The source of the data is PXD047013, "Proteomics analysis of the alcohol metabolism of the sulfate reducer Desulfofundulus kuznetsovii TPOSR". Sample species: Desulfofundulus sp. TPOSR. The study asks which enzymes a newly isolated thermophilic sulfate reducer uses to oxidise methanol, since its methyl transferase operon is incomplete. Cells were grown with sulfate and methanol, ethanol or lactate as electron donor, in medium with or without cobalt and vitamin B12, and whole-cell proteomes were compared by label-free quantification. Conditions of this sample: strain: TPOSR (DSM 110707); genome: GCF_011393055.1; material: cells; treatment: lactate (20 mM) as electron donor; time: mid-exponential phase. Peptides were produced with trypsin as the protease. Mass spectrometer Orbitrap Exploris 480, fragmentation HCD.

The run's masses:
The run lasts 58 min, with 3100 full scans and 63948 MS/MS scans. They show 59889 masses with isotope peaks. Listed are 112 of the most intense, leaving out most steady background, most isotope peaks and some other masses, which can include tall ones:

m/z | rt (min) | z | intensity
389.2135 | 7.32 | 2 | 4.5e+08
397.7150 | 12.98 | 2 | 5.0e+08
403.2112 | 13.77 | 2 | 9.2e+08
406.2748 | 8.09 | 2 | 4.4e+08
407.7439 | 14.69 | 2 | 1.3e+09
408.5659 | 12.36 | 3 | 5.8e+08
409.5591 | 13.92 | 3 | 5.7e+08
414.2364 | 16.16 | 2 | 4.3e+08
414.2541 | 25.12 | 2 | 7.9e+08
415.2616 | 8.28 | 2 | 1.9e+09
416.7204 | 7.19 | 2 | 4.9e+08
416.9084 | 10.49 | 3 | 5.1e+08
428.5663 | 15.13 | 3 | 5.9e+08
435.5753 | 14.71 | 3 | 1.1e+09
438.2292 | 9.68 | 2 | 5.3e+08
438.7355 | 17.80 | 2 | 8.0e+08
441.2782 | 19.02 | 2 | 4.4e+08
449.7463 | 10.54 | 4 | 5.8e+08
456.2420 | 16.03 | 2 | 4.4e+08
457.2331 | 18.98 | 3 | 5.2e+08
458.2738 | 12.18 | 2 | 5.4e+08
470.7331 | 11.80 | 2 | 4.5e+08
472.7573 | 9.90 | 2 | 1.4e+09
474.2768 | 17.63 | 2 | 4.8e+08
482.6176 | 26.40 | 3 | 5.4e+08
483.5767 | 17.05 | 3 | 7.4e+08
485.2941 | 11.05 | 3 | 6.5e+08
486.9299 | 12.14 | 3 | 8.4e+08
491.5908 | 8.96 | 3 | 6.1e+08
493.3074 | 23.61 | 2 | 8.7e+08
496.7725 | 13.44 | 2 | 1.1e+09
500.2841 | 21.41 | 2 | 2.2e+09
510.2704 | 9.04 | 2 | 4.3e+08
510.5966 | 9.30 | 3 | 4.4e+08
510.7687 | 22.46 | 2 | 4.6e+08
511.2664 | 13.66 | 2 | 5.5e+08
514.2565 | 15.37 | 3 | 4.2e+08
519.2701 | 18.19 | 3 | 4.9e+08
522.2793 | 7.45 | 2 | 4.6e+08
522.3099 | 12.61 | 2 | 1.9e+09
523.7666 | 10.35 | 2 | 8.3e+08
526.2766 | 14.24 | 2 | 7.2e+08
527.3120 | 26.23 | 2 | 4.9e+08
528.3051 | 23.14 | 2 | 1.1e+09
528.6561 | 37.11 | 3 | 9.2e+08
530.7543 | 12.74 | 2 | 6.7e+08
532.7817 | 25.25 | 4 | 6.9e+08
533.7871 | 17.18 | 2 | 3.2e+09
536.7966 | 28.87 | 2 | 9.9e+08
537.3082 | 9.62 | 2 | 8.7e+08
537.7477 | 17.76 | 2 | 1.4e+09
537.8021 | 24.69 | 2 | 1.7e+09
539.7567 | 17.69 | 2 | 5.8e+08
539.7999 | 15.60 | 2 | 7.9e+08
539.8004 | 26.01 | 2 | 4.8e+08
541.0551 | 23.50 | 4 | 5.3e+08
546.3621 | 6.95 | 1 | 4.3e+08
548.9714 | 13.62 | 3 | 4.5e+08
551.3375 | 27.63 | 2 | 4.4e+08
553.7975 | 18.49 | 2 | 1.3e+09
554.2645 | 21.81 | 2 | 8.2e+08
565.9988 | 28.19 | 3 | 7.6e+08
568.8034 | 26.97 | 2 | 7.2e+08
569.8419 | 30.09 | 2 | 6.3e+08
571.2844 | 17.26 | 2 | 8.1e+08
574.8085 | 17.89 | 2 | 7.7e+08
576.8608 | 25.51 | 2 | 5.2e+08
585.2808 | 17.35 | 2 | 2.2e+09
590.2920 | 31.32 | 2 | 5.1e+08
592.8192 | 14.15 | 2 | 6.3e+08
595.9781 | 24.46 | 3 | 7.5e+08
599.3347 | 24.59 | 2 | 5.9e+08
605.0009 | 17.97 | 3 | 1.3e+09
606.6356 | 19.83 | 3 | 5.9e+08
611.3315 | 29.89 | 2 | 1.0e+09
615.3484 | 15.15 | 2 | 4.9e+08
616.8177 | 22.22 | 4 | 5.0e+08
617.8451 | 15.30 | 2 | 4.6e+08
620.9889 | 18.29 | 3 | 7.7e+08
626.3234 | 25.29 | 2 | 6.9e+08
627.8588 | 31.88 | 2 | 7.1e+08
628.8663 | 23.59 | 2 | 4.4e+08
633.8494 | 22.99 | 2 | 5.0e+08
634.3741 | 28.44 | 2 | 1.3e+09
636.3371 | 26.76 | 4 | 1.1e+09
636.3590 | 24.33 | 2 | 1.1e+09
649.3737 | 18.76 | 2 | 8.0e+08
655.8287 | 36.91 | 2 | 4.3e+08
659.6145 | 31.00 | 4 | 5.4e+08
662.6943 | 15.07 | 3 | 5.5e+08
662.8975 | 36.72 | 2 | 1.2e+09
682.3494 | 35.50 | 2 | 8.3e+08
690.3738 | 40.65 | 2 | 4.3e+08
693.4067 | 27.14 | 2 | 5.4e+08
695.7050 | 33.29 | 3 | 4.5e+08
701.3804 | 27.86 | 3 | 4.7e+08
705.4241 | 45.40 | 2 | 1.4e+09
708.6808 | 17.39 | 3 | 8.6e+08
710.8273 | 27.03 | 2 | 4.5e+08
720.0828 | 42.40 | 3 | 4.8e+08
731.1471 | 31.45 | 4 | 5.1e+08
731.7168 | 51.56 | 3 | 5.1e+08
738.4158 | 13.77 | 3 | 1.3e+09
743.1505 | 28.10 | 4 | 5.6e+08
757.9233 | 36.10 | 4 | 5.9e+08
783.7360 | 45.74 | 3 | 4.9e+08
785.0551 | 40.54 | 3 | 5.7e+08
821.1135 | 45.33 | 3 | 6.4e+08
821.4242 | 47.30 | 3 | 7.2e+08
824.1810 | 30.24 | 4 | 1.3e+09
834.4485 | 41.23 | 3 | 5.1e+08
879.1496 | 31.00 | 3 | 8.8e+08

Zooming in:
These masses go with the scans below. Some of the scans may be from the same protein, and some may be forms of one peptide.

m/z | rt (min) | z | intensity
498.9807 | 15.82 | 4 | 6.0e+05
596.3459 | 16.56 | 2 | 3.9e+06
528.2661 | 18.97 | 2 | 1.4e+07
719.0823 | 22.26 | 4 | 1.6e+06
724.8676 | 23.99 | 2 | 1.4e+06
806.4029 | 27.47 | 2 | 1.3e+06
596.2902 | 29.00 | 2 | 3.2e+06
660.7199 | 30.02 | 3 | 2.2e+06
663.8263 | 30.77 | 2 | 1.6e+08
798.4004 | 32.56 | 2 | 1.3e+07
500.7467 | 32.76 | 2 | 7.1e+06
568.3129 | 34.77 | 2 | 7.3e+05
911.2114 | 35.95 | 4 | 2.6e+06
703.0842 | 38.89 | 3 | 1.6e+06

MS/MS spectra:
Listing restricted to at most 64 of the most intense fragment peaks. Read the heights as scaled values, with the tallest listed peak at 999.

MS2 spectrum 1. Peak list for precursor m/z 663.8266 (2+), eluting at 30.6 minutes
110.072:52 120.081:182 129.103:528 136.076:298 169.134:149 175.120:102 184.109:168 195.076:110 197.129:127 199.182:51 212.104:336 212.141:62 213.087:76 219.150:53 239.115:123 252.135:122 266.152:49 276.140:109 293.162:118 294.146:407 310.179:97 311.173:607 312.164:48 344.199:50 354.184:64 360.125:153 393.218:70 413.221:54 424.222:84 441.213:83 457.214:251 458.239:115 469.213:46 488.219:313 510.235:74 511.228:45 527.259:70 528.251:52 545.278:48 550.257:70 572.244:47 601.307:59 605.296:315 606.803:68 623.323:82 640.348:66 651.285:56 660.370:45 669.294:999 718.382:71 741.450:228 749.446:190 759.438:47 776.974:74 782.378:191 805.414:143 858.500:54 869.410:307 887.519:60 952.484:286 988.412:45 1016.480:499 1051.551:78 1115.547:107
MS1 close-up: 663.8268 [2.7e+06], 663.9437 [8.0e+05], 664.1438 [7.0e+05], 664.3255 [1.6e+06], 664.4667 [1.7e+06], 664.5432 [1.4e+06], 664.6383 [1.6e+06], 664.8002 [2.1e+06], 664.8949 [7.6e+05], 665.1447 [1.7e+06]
Matches:
1. NPVFSLPDM[Oxidation]KY [99%]
Protein: sulfate adenylyltransferase (SAMN02745219_03055, A0A1M6L4S9, Desulfofundulus thermosubterraneus)
Fragment annotation: 120.081 imm F, 136.076 imm Y, 169.134 int. PV-CO, 184.109 a2, 195.076 b2-NH3, 197.129 int. PV, 212.104 b2, 213.087 int. PD, 276.140 int. M[Oxidation]K, 293.162 b3-H2O, 294.146 b3-NH3, 310.179 y2, 311.173 b3, 344.199 int. PVF, 360.125 int. PDM[Oxidation], 393.218 y3-CH4SO, 441.213 b4-NH3, 457.214 y3, 458.239 b4, 488.219 int. PDM[Oxidation]K, 527.259 b5-H2O, 528.251 b5-NH3, 545.278 b5, 572.244 y4, 605.296 y5-CH4SO, 606.803 y10^2, 640.348 b6-H2O, 651.285 y5-H2O, 669.294 y5, 718.382 y6-CH4SO, 782.378 y6, 805.414 y7-CH4SO, 869.410 y7, 952.484 y8-CH4SO, 1016.480 y8, 1051.551 y9-CH4SO, 1115.547 y9

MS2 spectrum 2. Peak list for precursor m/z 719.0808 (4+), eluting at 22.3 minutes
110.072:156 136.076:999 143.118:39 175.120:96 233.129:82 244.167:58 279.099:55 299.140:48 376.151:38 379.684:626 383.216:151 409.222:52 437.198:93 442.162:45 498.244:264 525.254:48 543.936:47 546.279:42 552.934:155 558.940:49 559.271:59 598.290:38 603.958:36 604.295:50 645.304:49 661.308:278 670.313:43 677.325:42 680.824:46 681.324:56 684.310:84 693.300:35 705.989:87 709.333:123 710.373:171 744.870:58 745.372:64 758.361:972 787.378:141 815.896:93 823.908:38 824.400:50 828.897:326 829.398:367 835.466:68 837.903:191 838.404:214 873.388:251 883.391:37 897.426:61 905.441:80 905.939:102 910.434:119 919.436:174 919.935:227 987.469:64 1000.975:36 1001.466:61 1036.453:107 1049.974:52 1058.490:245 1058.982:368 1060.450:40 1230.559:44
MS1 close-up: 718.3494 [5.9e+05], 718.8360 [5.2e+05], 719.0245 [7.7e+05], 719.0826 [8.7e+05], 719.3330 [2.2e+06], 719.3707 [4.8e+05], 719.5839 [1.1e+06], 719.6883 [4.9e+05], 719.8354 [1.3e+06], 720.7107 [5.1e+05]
Matches:
1. GLTHHMFGRDHAGVGTYYDPYDAHR [99%]
Protein: sulfate adenylyltransferase (SAMN02745219_03055, A0A1M6L4S9, Desulfofundulus thermosubterraneus)
Fragment annotation: 110.072 imm H, 136.076 imm Y, 143.118 a2, 175.120 y1, 244.167 a3, 279.099 int. YD, 376.151 int. YDP, 379.684 y6^2, 383.216 y3, 409.222 b4, 437.198 y7^2, 442.162 int. YYD, 498.244 y4, 525.254 b15^3, 546.279 b5, 558.940 b16^3, 559.271 b16^3 13C, 645.304 b11^2, 661.308 y5, 677.325 b6, 680.824 b12^2, 681.324 b12^2 13C, 705.989 b19^3, 709.333 b13^2, 758.361 y6, 787.378 b15^2, 828.897 b16-H2O^2, 829.398 b16-H2O^2 13C, 837.903 b16^2, 838.404 b16^2 13C, 873.388 y7, 910.434 b17-H2O^2, 919.436 b17^2, 919.935 b17^2 13C, 1000.975 b18^2, 1036.453 y8, 1049.974 b19-NH3^2, 1058.490 b19^2, 1058.982 b19^2 13C

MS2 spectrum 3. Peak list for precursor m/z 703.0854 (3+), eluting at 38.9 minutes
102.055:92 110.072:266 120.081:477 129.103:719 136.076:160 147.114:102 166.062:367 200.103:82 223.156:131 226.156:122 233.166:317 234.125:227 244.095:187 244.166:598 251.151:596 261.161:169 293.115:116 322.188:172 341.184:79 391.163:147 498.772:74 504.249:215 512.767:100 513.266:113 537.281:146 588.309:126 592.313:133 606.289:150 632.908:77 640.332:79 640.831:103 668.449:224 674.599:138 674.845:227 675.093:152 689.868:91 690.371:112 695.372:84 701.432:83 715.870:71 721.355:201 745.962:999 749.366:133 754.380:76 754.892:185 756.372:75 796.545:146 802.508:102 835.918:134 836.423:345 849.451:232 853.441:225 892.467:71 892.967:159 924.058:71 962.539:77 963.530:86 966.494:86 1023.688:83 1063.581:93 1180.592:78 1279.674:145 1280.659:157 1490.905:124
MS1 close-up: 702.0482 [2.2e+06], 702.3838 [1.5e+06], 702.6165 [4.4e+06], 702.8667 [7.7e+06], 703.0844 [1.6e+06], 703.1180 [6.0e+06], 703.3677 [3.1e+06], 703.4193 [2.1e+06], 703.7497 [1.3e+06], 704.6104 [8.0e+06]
Matches:
1. IFDQIPEGALNIKPIRVLA [90%]
Protein: sulfate adenylyltransferase (SAMN02745219_03055, A0A1M6L4S9, Desulfofundulus thermosubterraneus)
Fragment annotation: 102.055 imm E, 120.081 imm F, 233.166 a2, 261.161 b2, 391.163 int. FDQ, 504.249 b4, 632.908 y12^2, 668.449 y6, 745.962 y14^2, 796.545 y7, 802.508 y15^2, 924.058 y17^2, 1180.592 b11-H2O, 1490.905 y14

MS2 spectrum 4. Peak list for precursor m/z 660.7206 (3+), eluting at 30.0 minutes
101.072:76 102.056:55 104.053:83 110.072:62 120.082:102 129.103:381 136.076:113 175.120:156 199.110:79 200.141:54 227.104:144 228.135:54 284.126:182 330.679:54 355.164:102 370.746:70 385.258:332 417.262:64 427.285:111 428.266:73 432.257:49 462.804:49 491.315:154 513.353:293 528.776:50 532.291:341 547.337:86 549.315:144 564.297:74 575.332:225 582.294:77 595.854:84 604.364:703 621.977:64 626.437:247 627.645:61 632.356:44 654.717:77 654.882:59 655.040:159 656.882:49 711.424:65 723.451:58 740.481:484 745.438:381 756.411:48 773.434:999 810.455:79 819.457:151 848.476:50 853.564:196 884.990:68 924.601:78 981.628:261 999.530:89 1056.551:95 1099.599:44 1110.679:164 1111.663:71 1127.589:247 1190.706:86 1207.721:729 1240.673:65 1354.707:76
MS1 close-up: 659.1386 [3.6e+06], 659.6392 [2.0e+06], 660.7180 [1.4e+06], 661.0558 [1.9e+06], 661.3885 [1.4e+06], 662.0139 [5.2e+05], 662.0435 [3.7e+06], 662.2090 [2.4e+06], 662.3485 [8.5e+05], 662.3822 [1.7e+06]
Matches:
1. RIFDQIPEGALNIKPIR [99%]
Protein: sulfate adenylyltransferase (SAMN02745219_03055, A0A1M6L4S9, Desulfofundulus thermosubterraneus)
Fragment annotation: 101.072 imm Q, 102.056 imm E, 120.082 imm F, 175.120 y1, 199.110 int. PE-CO, 200.141 int. LN-CO, 227.104 int. PE, 228.135 int. LN, 284.126 int. PEG, 330.679 b5^2, 355.164 int. PEGA, 370.746 y6^2, 385.258 y3, 417.262 b3, 427.285 y7^2, 462.804 y8^2, 491.315 y9^2, 513.353 y4, 528.776 b9^2, 532.291 b4, 564.297 b10^2, 582.294 int. PEGALN, 595.854 y11-NH3^2, 604.364 y11^2, 626.437 y5, 654.717 parent-H2O^3, 655.040 parent-NH3^3, 723.451 y6-NH3, 740.481 y6, 745.438 a6, 756.411 b6-NH3, 773.434 b6, 853.564 y7, 924.601 y8, 981.628 y9, 999.530 b8, 1056.551 b9, 1099.599 a10, 1127.589 b10, 1207.721 y11, 1240.673 b11, 1354.707 b12

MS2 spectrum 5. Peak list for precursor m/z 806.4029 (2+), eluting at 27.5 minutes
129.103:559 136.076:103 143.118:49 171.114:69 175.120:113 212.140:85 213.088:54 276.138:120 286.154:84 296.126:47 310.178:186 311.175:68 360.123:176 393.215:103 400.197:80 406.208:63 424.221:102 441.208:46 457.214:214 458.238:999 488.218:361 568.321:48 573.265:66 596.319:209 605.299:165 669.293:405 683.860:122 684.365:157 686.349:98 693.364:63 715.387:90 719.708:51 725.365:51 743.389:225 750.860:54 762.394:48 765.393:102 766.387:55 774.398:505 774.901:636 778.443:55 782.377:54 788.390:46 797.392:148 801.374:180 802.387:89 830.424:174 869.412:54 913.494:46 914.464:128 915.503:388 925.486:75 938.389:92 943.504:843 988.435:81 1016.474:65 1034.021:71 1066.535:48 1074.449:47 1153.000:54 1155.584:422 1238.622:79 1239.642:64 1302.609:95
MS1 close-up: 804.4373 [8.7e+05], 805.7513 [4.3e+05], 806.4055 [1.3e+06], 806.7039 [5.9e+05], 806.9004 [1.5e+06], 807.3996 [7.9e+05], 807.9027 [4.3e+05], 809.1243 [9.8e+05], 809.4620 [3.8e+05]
Relative to scan 1, the neutral mass is about 285.15 Da heavier. Shared peaks include scan 1's y2, y3, y5, y6, y7 and y8. Moved by the same mass: scan 1's b3 to 596.319 (b5 here), b4 to 743.389 (b6 here), b5 to 830.424 (b7 here).
Matches:
1. ERNPVFSLPDM[Oxidation]KY [99%]
Protein: sulfate adenylyltransferase (SAMN02745219_03055, A0A1M6L4S9, Desulfofundulus thermosubterraneus)
Fragment annotation: 136.076 imm Y, 286.154 b2, 310.178 y2, 311.175 int. NPV, 360.123 int. PDM[Oxidation], 393.215 y3-CH4SO, 400.197 b3, 457.214 y3, 488.218 int. PDM[Oxidation]K, 568.321 a5, 596.319 b5, 605.299 y5-CH4SO, 669.293 y5, 743.389 b6, 774.398 parent-CH4SO^2, 774.901 parent-CH4SO^2 13C, 782.377 y6, 797.392 parent-H2O^2, 830.424 b7, 869.412 y7, 925.486 b8-H2O, 943.504 b8, 1016.474 y8, 1155.584 b10, 1238.622 b11-CH4SO, 1302.609 b11

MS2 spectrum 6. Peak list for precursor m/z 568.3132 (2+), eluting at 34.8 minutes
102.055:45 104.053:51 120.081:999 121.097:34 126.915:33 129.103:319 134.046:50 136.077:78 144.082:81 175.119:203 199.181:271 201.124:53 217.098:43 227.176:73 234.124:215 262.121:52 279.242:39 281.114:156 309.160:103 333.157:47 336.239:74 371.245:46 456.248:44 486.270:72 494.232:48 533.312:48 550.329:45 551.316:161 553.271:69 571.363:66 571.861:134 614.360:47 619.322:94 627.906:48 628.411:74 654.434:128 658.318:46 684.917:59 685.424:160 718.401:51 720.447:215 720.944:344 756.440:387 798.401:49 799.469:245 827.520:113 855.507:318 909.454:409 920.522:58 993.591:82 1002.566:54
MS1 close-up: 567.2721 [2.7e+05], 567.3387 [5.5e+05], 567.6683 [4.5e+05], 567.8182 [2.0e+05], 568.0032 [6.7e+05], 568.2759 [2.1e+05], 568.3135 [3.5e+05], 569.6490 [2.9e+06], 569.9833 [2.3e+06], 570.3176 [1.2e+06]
Matches:
1. LIFRPEVFD [95%]
Protein: sulfate adenylyltransferase (SAMN02745219_03055, A0A1M6L4S9, Desulfofundulus thermosubterraneus)
Fragment annotation: 102.055 imm E, 120.081 imm F, 134.046 y1, 199.181 a2, 227.176 b2, 281.114 y2, 756.440 b6, 827.520 a7, 855.507 b7, 909.454 y7, 1002.566 b8

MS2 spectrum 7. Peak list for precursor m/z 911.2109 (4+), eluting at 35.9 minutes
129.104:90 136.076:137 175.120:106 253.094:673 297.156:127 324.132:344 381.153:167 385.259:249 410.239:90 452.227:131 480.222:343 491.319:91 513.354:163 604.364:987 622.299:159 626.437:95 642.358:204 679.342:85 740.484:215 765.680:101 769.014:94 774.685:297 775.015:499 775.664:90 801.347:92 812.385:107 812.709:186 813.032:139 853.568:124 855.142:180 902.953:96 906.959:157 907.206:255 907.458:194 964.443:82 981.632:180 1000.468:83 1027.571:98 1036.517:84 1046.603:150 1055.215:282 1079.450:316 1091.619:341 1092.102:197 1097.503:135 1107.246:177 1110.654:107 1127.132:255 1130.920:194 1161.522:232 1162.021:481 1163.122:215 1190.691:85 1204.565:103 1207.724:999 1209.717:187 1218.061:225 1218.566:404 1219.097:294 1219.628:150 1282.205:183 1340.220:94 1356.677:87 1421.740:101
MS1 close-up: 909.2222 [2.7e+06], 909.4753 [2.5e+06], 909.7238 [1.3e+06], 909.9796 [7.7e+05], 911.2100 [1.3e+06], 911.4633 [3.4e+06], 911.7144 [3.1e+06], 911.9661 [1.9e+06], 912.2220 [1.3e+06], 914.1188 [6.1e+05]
Against scan 4, the neutral mass is about 1661.67 Da heavier. Recurring here: that scan's y4, y5, y6, y7, y9, y9^2, y11 and y11^2. Shifted by that mass, divided by the ion's charge: that scan's b5^2 to 1161.522 (b20^2 here).
Matches:
1. DHAGVGTYYDPYDAHRIFDQIPEGALNIKPIR [99%]
Protein: sulfate adenylyltransferase (SAMN02745219_03055, A0A1M6L4S9, Desulfofundulus thermosubterraneus)
Fragment annotation: 136.076 imm Y, 175.120 y1, 253.094 b2, 324.132 b3, 381.153 b4, 385.259 y3, 452.227 a5, 480.222 b5, 491.319 y9^2, 513.354 y4, 604.364 y11^2, 626.437 y5, 740.484 y6, 774.685 b20^3, 775.015 b20^3 13C, 801.347 b8, 812.385 b21^3, 853.568 y7, 855.142 y22^3, 906.959 parent-NH3^4, 907.206 parent-NH3^4 13C, 907.458 parent-NH3^4 13C2, 981.632 y9, 1079.450 b10, 1097.503 b19^2, 1110.654 y10, 1161.522 b20^2, 1162.021 b20^2 13C, 1190.691 y11-NH3, 1207.724 y11, 1218.061 b21^2, 1218.566 b21^2 13C, 1282.205 y22^2

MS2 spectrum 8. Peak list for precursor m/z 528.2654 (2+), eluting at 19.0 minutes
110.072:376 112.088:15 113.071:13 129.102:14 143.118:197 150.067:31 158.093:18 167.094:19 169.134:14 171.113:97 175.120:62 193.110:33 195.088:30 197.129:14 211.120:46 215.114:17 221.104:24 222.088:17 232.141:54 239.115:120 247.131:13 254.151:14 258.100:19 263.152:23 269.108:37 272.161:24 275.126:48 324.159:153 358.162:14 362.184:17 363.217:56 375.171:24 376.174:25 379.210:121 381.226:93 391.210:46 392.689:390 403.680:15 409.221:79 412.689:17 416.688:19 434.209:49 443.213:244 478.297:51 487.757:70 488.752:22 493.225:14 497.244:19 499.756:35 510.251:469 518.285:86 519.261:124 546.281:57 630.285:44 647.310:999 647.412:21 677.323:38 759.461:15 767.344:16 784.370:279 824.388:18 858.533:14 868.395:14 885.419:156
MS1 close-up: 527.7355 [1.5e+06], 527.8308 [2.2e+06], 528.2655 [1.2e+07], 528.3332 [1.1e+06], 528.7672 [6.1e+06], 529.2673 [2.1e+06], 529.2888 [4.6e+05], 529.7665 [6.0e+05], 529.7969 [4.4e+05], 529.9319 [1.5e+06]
Compared with scan 2, this peptide measures about 1817.78 Da lighter. Shared peaks include that scan's b4, b5, b6 and y1.
Matches:
1. GLTHHMFGR [99%]
Protein: sulfate adenylyltransferase (SAMN02745219_03055, A0A1M6L4S9, Desulfofundulus thermosubterraneus)
Fragment annotation: 110.072 imm H, 112.088 imm R-NH3, 143.118 a2, 158.093 y1-NH3, 171.113 b2, 175.120 y1, 211.120 int. TH-CO, 215.114 y2-NH3, 221.104 int. TH-H2O, 232.141 y2, 239.115 int. TH, 247.131 int. HH-CO, 254.151 b3-H2O, 269.108 int. HM, 272.161 b3, 275.126 int. HH, 324.159 y5^2, 358.162 int. THH-H2O, 362.184 y3-NH3, 376.174 int. THH, 379.210 y3, 381.226 a4, 391.210 b4-H2O, 392.689 y6^2, 409.221 b4, 434.209 y7-H2O^2, 443.213 y7^2, 493.225 y4-NH3, 499.756 y8^2, 510.251 y4, 518.285 a5, 519.261 parent-H2O^2, 546.281 b5, 630.285 y5-NH3, 647.310 y5, 677.323 b6, 767.344 y6-NH3, 784.370 y6, 824.388 b7, 868.395 y7-NH3, 885.419 y7

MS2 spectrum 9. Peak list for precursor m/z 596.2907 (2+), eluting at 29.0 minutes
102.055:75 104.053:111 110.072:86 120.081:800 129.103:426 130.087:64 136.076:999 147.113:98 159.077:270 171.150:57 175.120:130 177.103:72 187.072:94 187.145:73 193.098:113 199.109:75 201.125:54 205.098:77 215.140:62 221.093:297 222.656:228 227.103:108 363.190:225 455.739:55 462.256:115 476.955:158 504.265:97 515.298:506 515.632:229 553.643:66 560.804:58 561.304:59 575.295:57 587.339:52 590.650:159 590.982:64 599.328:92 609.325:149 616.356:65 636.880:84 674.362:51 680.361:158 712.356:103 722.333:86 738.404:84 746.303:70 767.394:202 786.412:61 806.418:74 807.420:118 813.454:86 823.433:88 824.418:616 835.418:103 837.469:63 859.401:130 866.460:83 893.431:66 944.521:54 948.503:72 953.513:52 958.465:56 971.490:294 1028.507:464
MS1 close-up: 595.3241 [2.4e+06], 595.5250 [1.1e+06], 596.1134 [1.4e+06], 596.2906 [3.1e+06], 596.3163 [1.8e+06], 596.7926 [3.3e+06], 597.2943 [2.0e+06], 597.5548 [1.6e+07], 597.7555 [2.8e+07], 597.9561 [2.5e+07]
Matches:
1. YGFGSAFVTDK [99%]
Protein: sulfate adenylyltransferase (SAMN02745219_03055, A0A1M6L4S9, Desulfofundulus thermosubterraneus)
Fragment annotation: 120.081 imm F, 129.103 y1-H2O, 130.087 y1-NH3, 136.076 imm Y, 147.113 y1, 159.077 int. SA, 177.103 int. GF-CO, 193.098 a2, 201.125 int. VT, 205.098 int. GF, 221.093 b2, 363.190 y3, 462.256 y4, 609.325 y5, 680.361 y6, 767.394 y7, 824.418 y8, 971.490 y9, 1028.507 y10

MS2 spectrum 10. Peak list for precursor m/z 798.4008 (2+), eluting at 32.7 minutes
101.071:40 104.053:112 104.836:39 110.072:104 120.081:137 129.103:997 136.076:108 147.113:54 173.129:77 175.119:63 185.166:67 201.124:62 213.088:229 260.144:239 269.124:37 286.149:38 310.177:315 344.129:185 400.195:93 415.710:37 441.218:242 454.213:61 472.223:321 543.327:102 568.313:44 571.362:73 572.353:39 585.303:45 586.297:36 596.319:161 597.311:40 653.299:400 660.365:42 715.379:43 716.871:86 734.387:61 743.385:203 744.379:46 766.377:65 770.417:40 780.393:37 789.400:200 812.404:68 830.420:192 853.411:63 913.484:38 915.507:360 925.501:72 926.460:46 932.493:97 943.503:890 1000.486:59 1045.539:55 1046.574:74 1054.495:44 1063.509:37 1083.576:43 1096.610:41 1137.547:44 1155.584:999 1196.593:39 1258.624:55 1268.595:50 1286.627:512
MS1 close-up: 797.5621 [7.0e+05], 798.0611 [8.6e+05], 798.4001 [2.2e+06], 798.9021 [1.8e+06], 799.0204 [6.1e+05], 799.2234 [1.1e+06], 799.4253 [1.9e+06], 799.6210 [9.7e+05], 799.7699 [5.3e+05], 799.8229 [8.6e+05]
Compared with scan 5, the neutral mass is about 16.00 Da lighter. Shared peaks include that scan's b2, b3, b5, b6, b7, b8, b10 and y2. Moved by the same mass: that scan's b11 to 1286.627, y3 to 441.218, y5 to 653.299, y6 to 766.377, y7 to 853.411.
Matches:
1. ERNPVFSLPDMKY [99%]
Protein: sulfate adenylyltransferase (SAMN02745219_03055, A0A1M6L4S9, Desulfofundulus thermosubterraneus)
Fragment annotation: 104.053 imm M, 120.081 imm F, 136.076 imm Y, 173.129 int. SL-CO, 201.124 int. SL, 213.088 int. PD, 260.144 int. MK, 269.124 b2-NH3, 286.149 b2, 310.177 y2, 344.129 int. PDM, 400.195 b3, 415.710 b7^2, 441.218 y3, 472.223 int. PDMK, 596.319 b5, 653.299 y5, 743.385 b6, 766.377 y6, 789.400 parent-H2O^2, 812.404 b7-H2O, 830.420 b7, 853.411 y7, 915.507 a8, 925.501 b8-H2O, 943.503 b8, 1000.486 y8, 1155.584 b10, 1196.593 y10, 1258.624 a11, 1286.627 b11

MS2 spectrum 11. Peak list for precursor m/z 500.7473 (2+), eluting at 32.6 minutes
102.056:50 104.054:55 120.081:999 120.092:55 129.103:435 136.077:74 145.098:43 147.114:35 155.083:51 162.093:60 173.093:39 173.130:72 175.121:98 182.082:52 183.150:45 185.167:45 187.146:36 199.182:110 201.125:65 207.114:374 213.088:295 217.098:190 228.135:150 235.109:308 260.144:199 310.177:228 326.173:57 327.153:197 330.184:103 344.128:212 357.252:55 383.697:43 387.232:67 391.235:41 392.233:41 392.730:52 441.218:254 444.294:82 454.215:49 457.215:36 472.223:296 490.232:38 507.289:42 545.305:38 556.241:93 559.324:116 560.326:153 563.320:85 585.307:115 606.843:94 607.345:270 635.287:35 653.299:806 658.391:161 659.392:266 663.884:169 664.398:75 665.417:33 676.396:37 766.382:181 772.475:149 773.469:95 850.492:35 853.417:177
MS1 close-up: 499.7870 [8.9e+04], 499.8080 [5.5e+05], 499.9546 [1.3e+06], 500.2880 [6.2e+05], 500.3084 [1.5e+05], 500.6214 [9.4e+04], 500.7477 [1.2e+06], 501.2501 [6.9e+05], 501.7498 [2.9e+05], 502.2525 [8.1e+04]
Relative to scan 10, the neutral mass is about 595.31 Da lighter. Shared peaks include scan 10's y2, y3, y5, y6 and y7. Shifted by that mass: scan 10's b7 to 235.109 (b2 here).
Matches:
1. FSLPDMKY [99%]
Protein: sulfate adenylyltransferase (SAMN02745219_03055, A0A1M6L4S9, Desulfofundulus thermosubterraneus)
Fragment annotation: 104.054 imm M, 120.081 imm F, 136.077 imm Y, 173.130 int. SL-CO, 182.082 y1, 201.125 int. SL, 207.114 a2, 213.088 int. PD, 217.098 b2-H2O, 235.109 b2, 260.144 int. MK, 310.177 y2, 326.173 int. LPD, 327.153 y5^2, 330.184 b3-H2O, 344.128 int. PDM, 383.697 y6^2, 441.218 y3, 457.215 int. LPDM, 472.223 int. PDMK, 556.241 y4, 635.287 y5-H2O, 653.299 y5, 766.382 y6, 853.417 y7

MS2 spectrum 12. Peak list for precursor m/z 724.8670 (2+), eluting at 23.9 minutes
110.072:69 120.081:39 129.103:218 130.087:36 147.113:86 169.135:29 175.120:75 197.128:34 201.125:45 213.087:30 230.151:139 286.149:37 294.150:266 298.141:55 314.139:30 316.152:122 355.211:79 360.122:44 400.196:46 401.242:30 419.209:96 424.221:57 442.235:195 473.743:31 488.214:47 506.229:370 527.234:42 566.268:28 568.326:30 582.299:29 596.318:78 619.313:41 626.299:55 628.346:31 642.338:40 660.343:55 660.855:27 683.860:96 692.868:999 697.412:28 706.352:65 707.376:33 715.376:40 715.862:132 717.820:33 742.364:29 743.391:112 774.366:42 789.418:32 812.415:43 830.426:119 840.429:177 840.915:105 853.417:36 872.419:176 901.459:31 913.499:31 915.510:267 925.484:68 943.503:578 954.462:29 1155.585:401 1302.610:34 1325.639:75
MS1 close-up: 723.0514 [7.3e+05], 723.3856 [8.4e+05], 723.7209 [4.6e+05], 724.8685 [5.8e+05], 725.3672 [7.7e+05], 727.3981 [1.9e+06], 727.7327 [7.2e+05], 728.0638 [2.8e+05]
Relative to scan 5, the neutral mass is about 163.07 Da lighter. Recurring here: scan 5's b2, b3, b5, b6, b7, b8, b10 and b11. Moved by the same mass: that scan's y3 to 294.150 (y2 here), y5 to 506.229 (y4 here), y6 to 619.313 (y5 here), y7 to 706.352 (y6 here), y8 to 853.417 (y7 here).
Matches:
1. ERNPVFSLPDM[Oxidation]K [99%]
Protein: sulfate adenylyltransferase (SAMN02745219_03055, A0A1M6L4S9, Desulfofundulus thermosubterraneus)
Fragment annotation: 120.081 imm F, 129.103 y1-H2O, 130.087 y1-NH3, 147.113 y1, 169.135 int. PV-CO, 197.128 int. PV, 201.125 int. SL, 213.087 int. PD, 230.151 y2-CH4SO, 286.149 b2, 294.150 y2, 360.122 int. PDM[Oxidation], 400.196 b3, 442.235 y4-CH4SO, 488.214 y4-H2O, 506.229 y4, 568.326 a5, 582.299 y10^2, 596.318 b5, 619.313 y5, 628.346 y11-CH4SO^2, 660.343 y11^2, 692.868 parent-CH4SO^2, 706.352 y6, 715.862 parent-H2O^2, 743.391 b6, 789.418 y7-CH4SO, 812.415 b7-H2O, 830.426 b7, 853.417 y7, 915.510 a8, 925.484 b8-H2O, 943.503 b8, 1155.585 b10, 1302.610 b11

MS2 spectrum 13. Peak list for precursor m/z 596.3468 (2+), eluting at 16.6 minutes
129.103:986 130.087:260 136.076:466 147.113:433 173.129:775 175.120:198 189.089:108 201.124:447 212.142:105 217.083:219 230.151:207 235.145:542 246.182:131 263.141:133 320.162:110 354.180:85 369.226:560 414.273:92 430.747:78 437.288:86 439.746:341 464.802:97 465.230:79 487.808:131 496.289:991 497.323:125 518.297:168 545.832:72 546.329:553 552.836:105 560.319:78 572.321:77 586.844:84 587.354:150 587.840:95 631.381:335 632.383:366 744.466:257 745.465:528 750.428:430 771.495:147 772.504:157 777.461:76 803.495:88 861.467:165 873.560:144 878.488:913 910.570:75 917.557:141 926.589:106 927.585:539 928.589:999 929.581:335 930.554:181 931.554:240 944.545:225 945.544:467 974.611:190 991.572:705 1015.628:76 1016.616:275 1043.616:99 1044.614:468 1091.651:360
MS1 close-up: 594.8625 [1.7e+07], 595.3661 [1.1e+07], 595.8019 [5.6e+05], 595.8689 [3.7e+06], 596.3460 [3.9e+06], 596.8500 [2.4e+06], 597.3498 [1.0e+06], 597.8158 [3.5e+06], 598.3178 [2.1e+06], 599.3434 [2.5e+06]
Matches:
1. SIIQD[Dehydrated]GVKPPR [85%]
Protein: sulfate adenylyltransferase (SAMN02745219_03055, A0A1M6L4S9, Desulfofundulus thermosubterraneus)
Fragment annotation: 173.129 a2, 175.120 y1, 201.124 b2, 369.226 y3, 430.747 y8-H2O^2, 439.746 y8^2, 496.289 y9^2, 497.323 y4, 552.836 y10^2, 587.840 parent-NH3^2, 750.428 y7, 861.467 y8-NH3, 878.488 y8, 991.572 y9

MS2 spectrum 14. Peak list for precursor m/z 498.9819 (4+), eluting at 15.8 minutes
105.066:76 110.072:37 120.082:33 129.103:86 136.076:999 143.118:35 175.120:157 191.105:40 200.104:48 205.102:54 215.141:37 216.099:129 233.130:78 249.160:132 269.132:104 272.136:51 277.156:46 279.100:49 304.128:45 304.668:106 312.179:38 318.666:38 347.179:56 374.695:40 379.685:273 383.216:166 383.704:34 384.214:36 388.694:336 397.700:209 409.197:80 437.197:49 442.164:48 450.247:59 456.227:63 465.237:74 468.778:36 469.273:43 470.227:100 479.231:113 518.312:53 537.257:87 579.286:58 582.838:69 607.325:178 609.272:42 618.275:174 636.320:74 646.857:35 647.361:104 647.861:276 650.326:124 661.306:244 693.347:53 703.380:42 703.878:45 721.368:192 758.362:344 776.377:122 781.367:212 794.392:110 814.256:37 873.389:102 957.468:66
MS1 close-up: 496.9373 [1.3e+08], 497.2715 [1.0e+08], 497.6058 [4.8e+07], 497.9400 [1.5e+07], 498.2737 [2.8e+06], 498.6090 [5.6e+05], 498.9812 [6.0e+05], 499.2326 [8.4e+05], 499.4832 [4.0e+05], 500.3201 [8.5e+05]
Relative to scan 2, the neutral mass is about 880.40 Da lighter. Recurring here: scan 2's y1, y3, y5, y6, y6^2, y7 and y7^2. Moved by the same mass, divided by the ion's charge: scan 2's b11^2 to 205.102 (b3^2 here), b13^2 to 269.132 (b5^2 here), b15^2 to 347.179 (b7^2 here), b16^2 to 397.700 (b8^2 here), b17^2 to 479.231 (b9^2 here).
Matches:
1. RDHAGVGTYYDPYDAHR [99%]
Protein: sulfate adenylyltransferase (SAMN02745219_03055, A0A1M6L4S9, Desulfofundulus thermosubterraneus)
Fragment annotation: 110.072 imm H, 136.076 imm Y, 175.120 y1, 205.102 b3^2, 269.132 b5^2, 272.136 b2, 279.100 int. YD, 312.179 y2, 318.666 b6^2, 347.179 b7^2, 379.685 y6^2, 383.216 y3, 388.694 b8-H2O^2, 397.700 b8^2, 409.197 b3, 437.197 y7^2, 442.164 int. YYD, 470.227 b9-H2O^2, 479.231 b9^2, 537.257 b5, 609.272 b11-H2O^2, 618.275 b11^2, 636.320 b6, 661.306 y5, 693.347 b7, 758.362 y6, 776.377 b8-H2O, 794.392 b8, 873.389 y7, 957.468 b9

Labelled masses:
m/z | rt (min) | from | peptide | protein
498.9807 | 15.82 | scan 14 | RDHAGVGTYYDPYDAHR | sulfate adenylyltransferase (A0A1M6L4S9)
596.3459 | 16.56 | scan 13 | SIIQD[Dehydrated]GVKPPR | sulfate adenylyltransferase (A0A1M6L4S9)
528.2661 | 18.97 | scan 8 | GLTHHMFGR | sulfate adenylyltransferase (A0A1M6L4S9)
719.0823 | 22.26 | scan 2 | GLTHHMFGRDHAGVGTYYDPYDAHR | sulfate adenylyltransferase (A0A1M6L4S9)
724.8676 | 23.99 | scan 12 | ERNPVFSLPDM[Oxidation]K | sulfate adenylyltransferase (A0A1M6L4S9)
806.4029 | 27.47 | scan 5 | ERNPVFSLPDM[Oxidation]KY | sulfate adenylyltransferase (A0A1M6L4S9)
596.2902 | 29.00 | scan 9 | YGFGSAFVTDK | sulfate adenylyltransferase (A0A1M6L4S9)
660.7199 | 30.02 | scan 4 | RIFDQIPEGALNIKPIR | sulfate adenylyltransferase (A0A1M6L4S9)
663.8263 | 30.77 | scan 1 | NPVFSLPDM[Oxidation]KY | sulfate adenylyltransferase (A0A1M6L4S9)
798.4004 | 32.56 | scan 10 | ERNPVFSLPDMKY | sulfate adenylyltransferase (A0A1M6L4S9)
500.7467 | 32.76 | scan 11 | FSLPDMKY | sulfate adenylyltransferase (A0A1M6L4S9)
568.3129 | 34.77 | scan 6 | LIFRPEVFD | sulfate adenylyltransferase (A0A1M6L4S9)
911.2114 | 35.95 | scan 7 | DHAGVGTYYDPYDAHRIFDQIPEGALNIKPIR | sulfate adenylyltransferase (A0A1M6L4S9)
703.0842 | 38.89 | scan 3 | IFDQIPEGALNIKPIRVLA | sulfate adenylyltransferase (A0A1M6L4S9)

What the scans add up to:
- Scans 1, 2, 3, 4, 5, 6, 7, 8, 9, 10, 11, 12, 13 and 14: 13 peptides of sulfate adenylyltransferase (SAMN02745219_03055, A0A1M6L4S9, Desulfofundulus thermosubterraneus). These scans cover residues 291-334, 366-385, 394-404 and 408-420 of its 420 residues.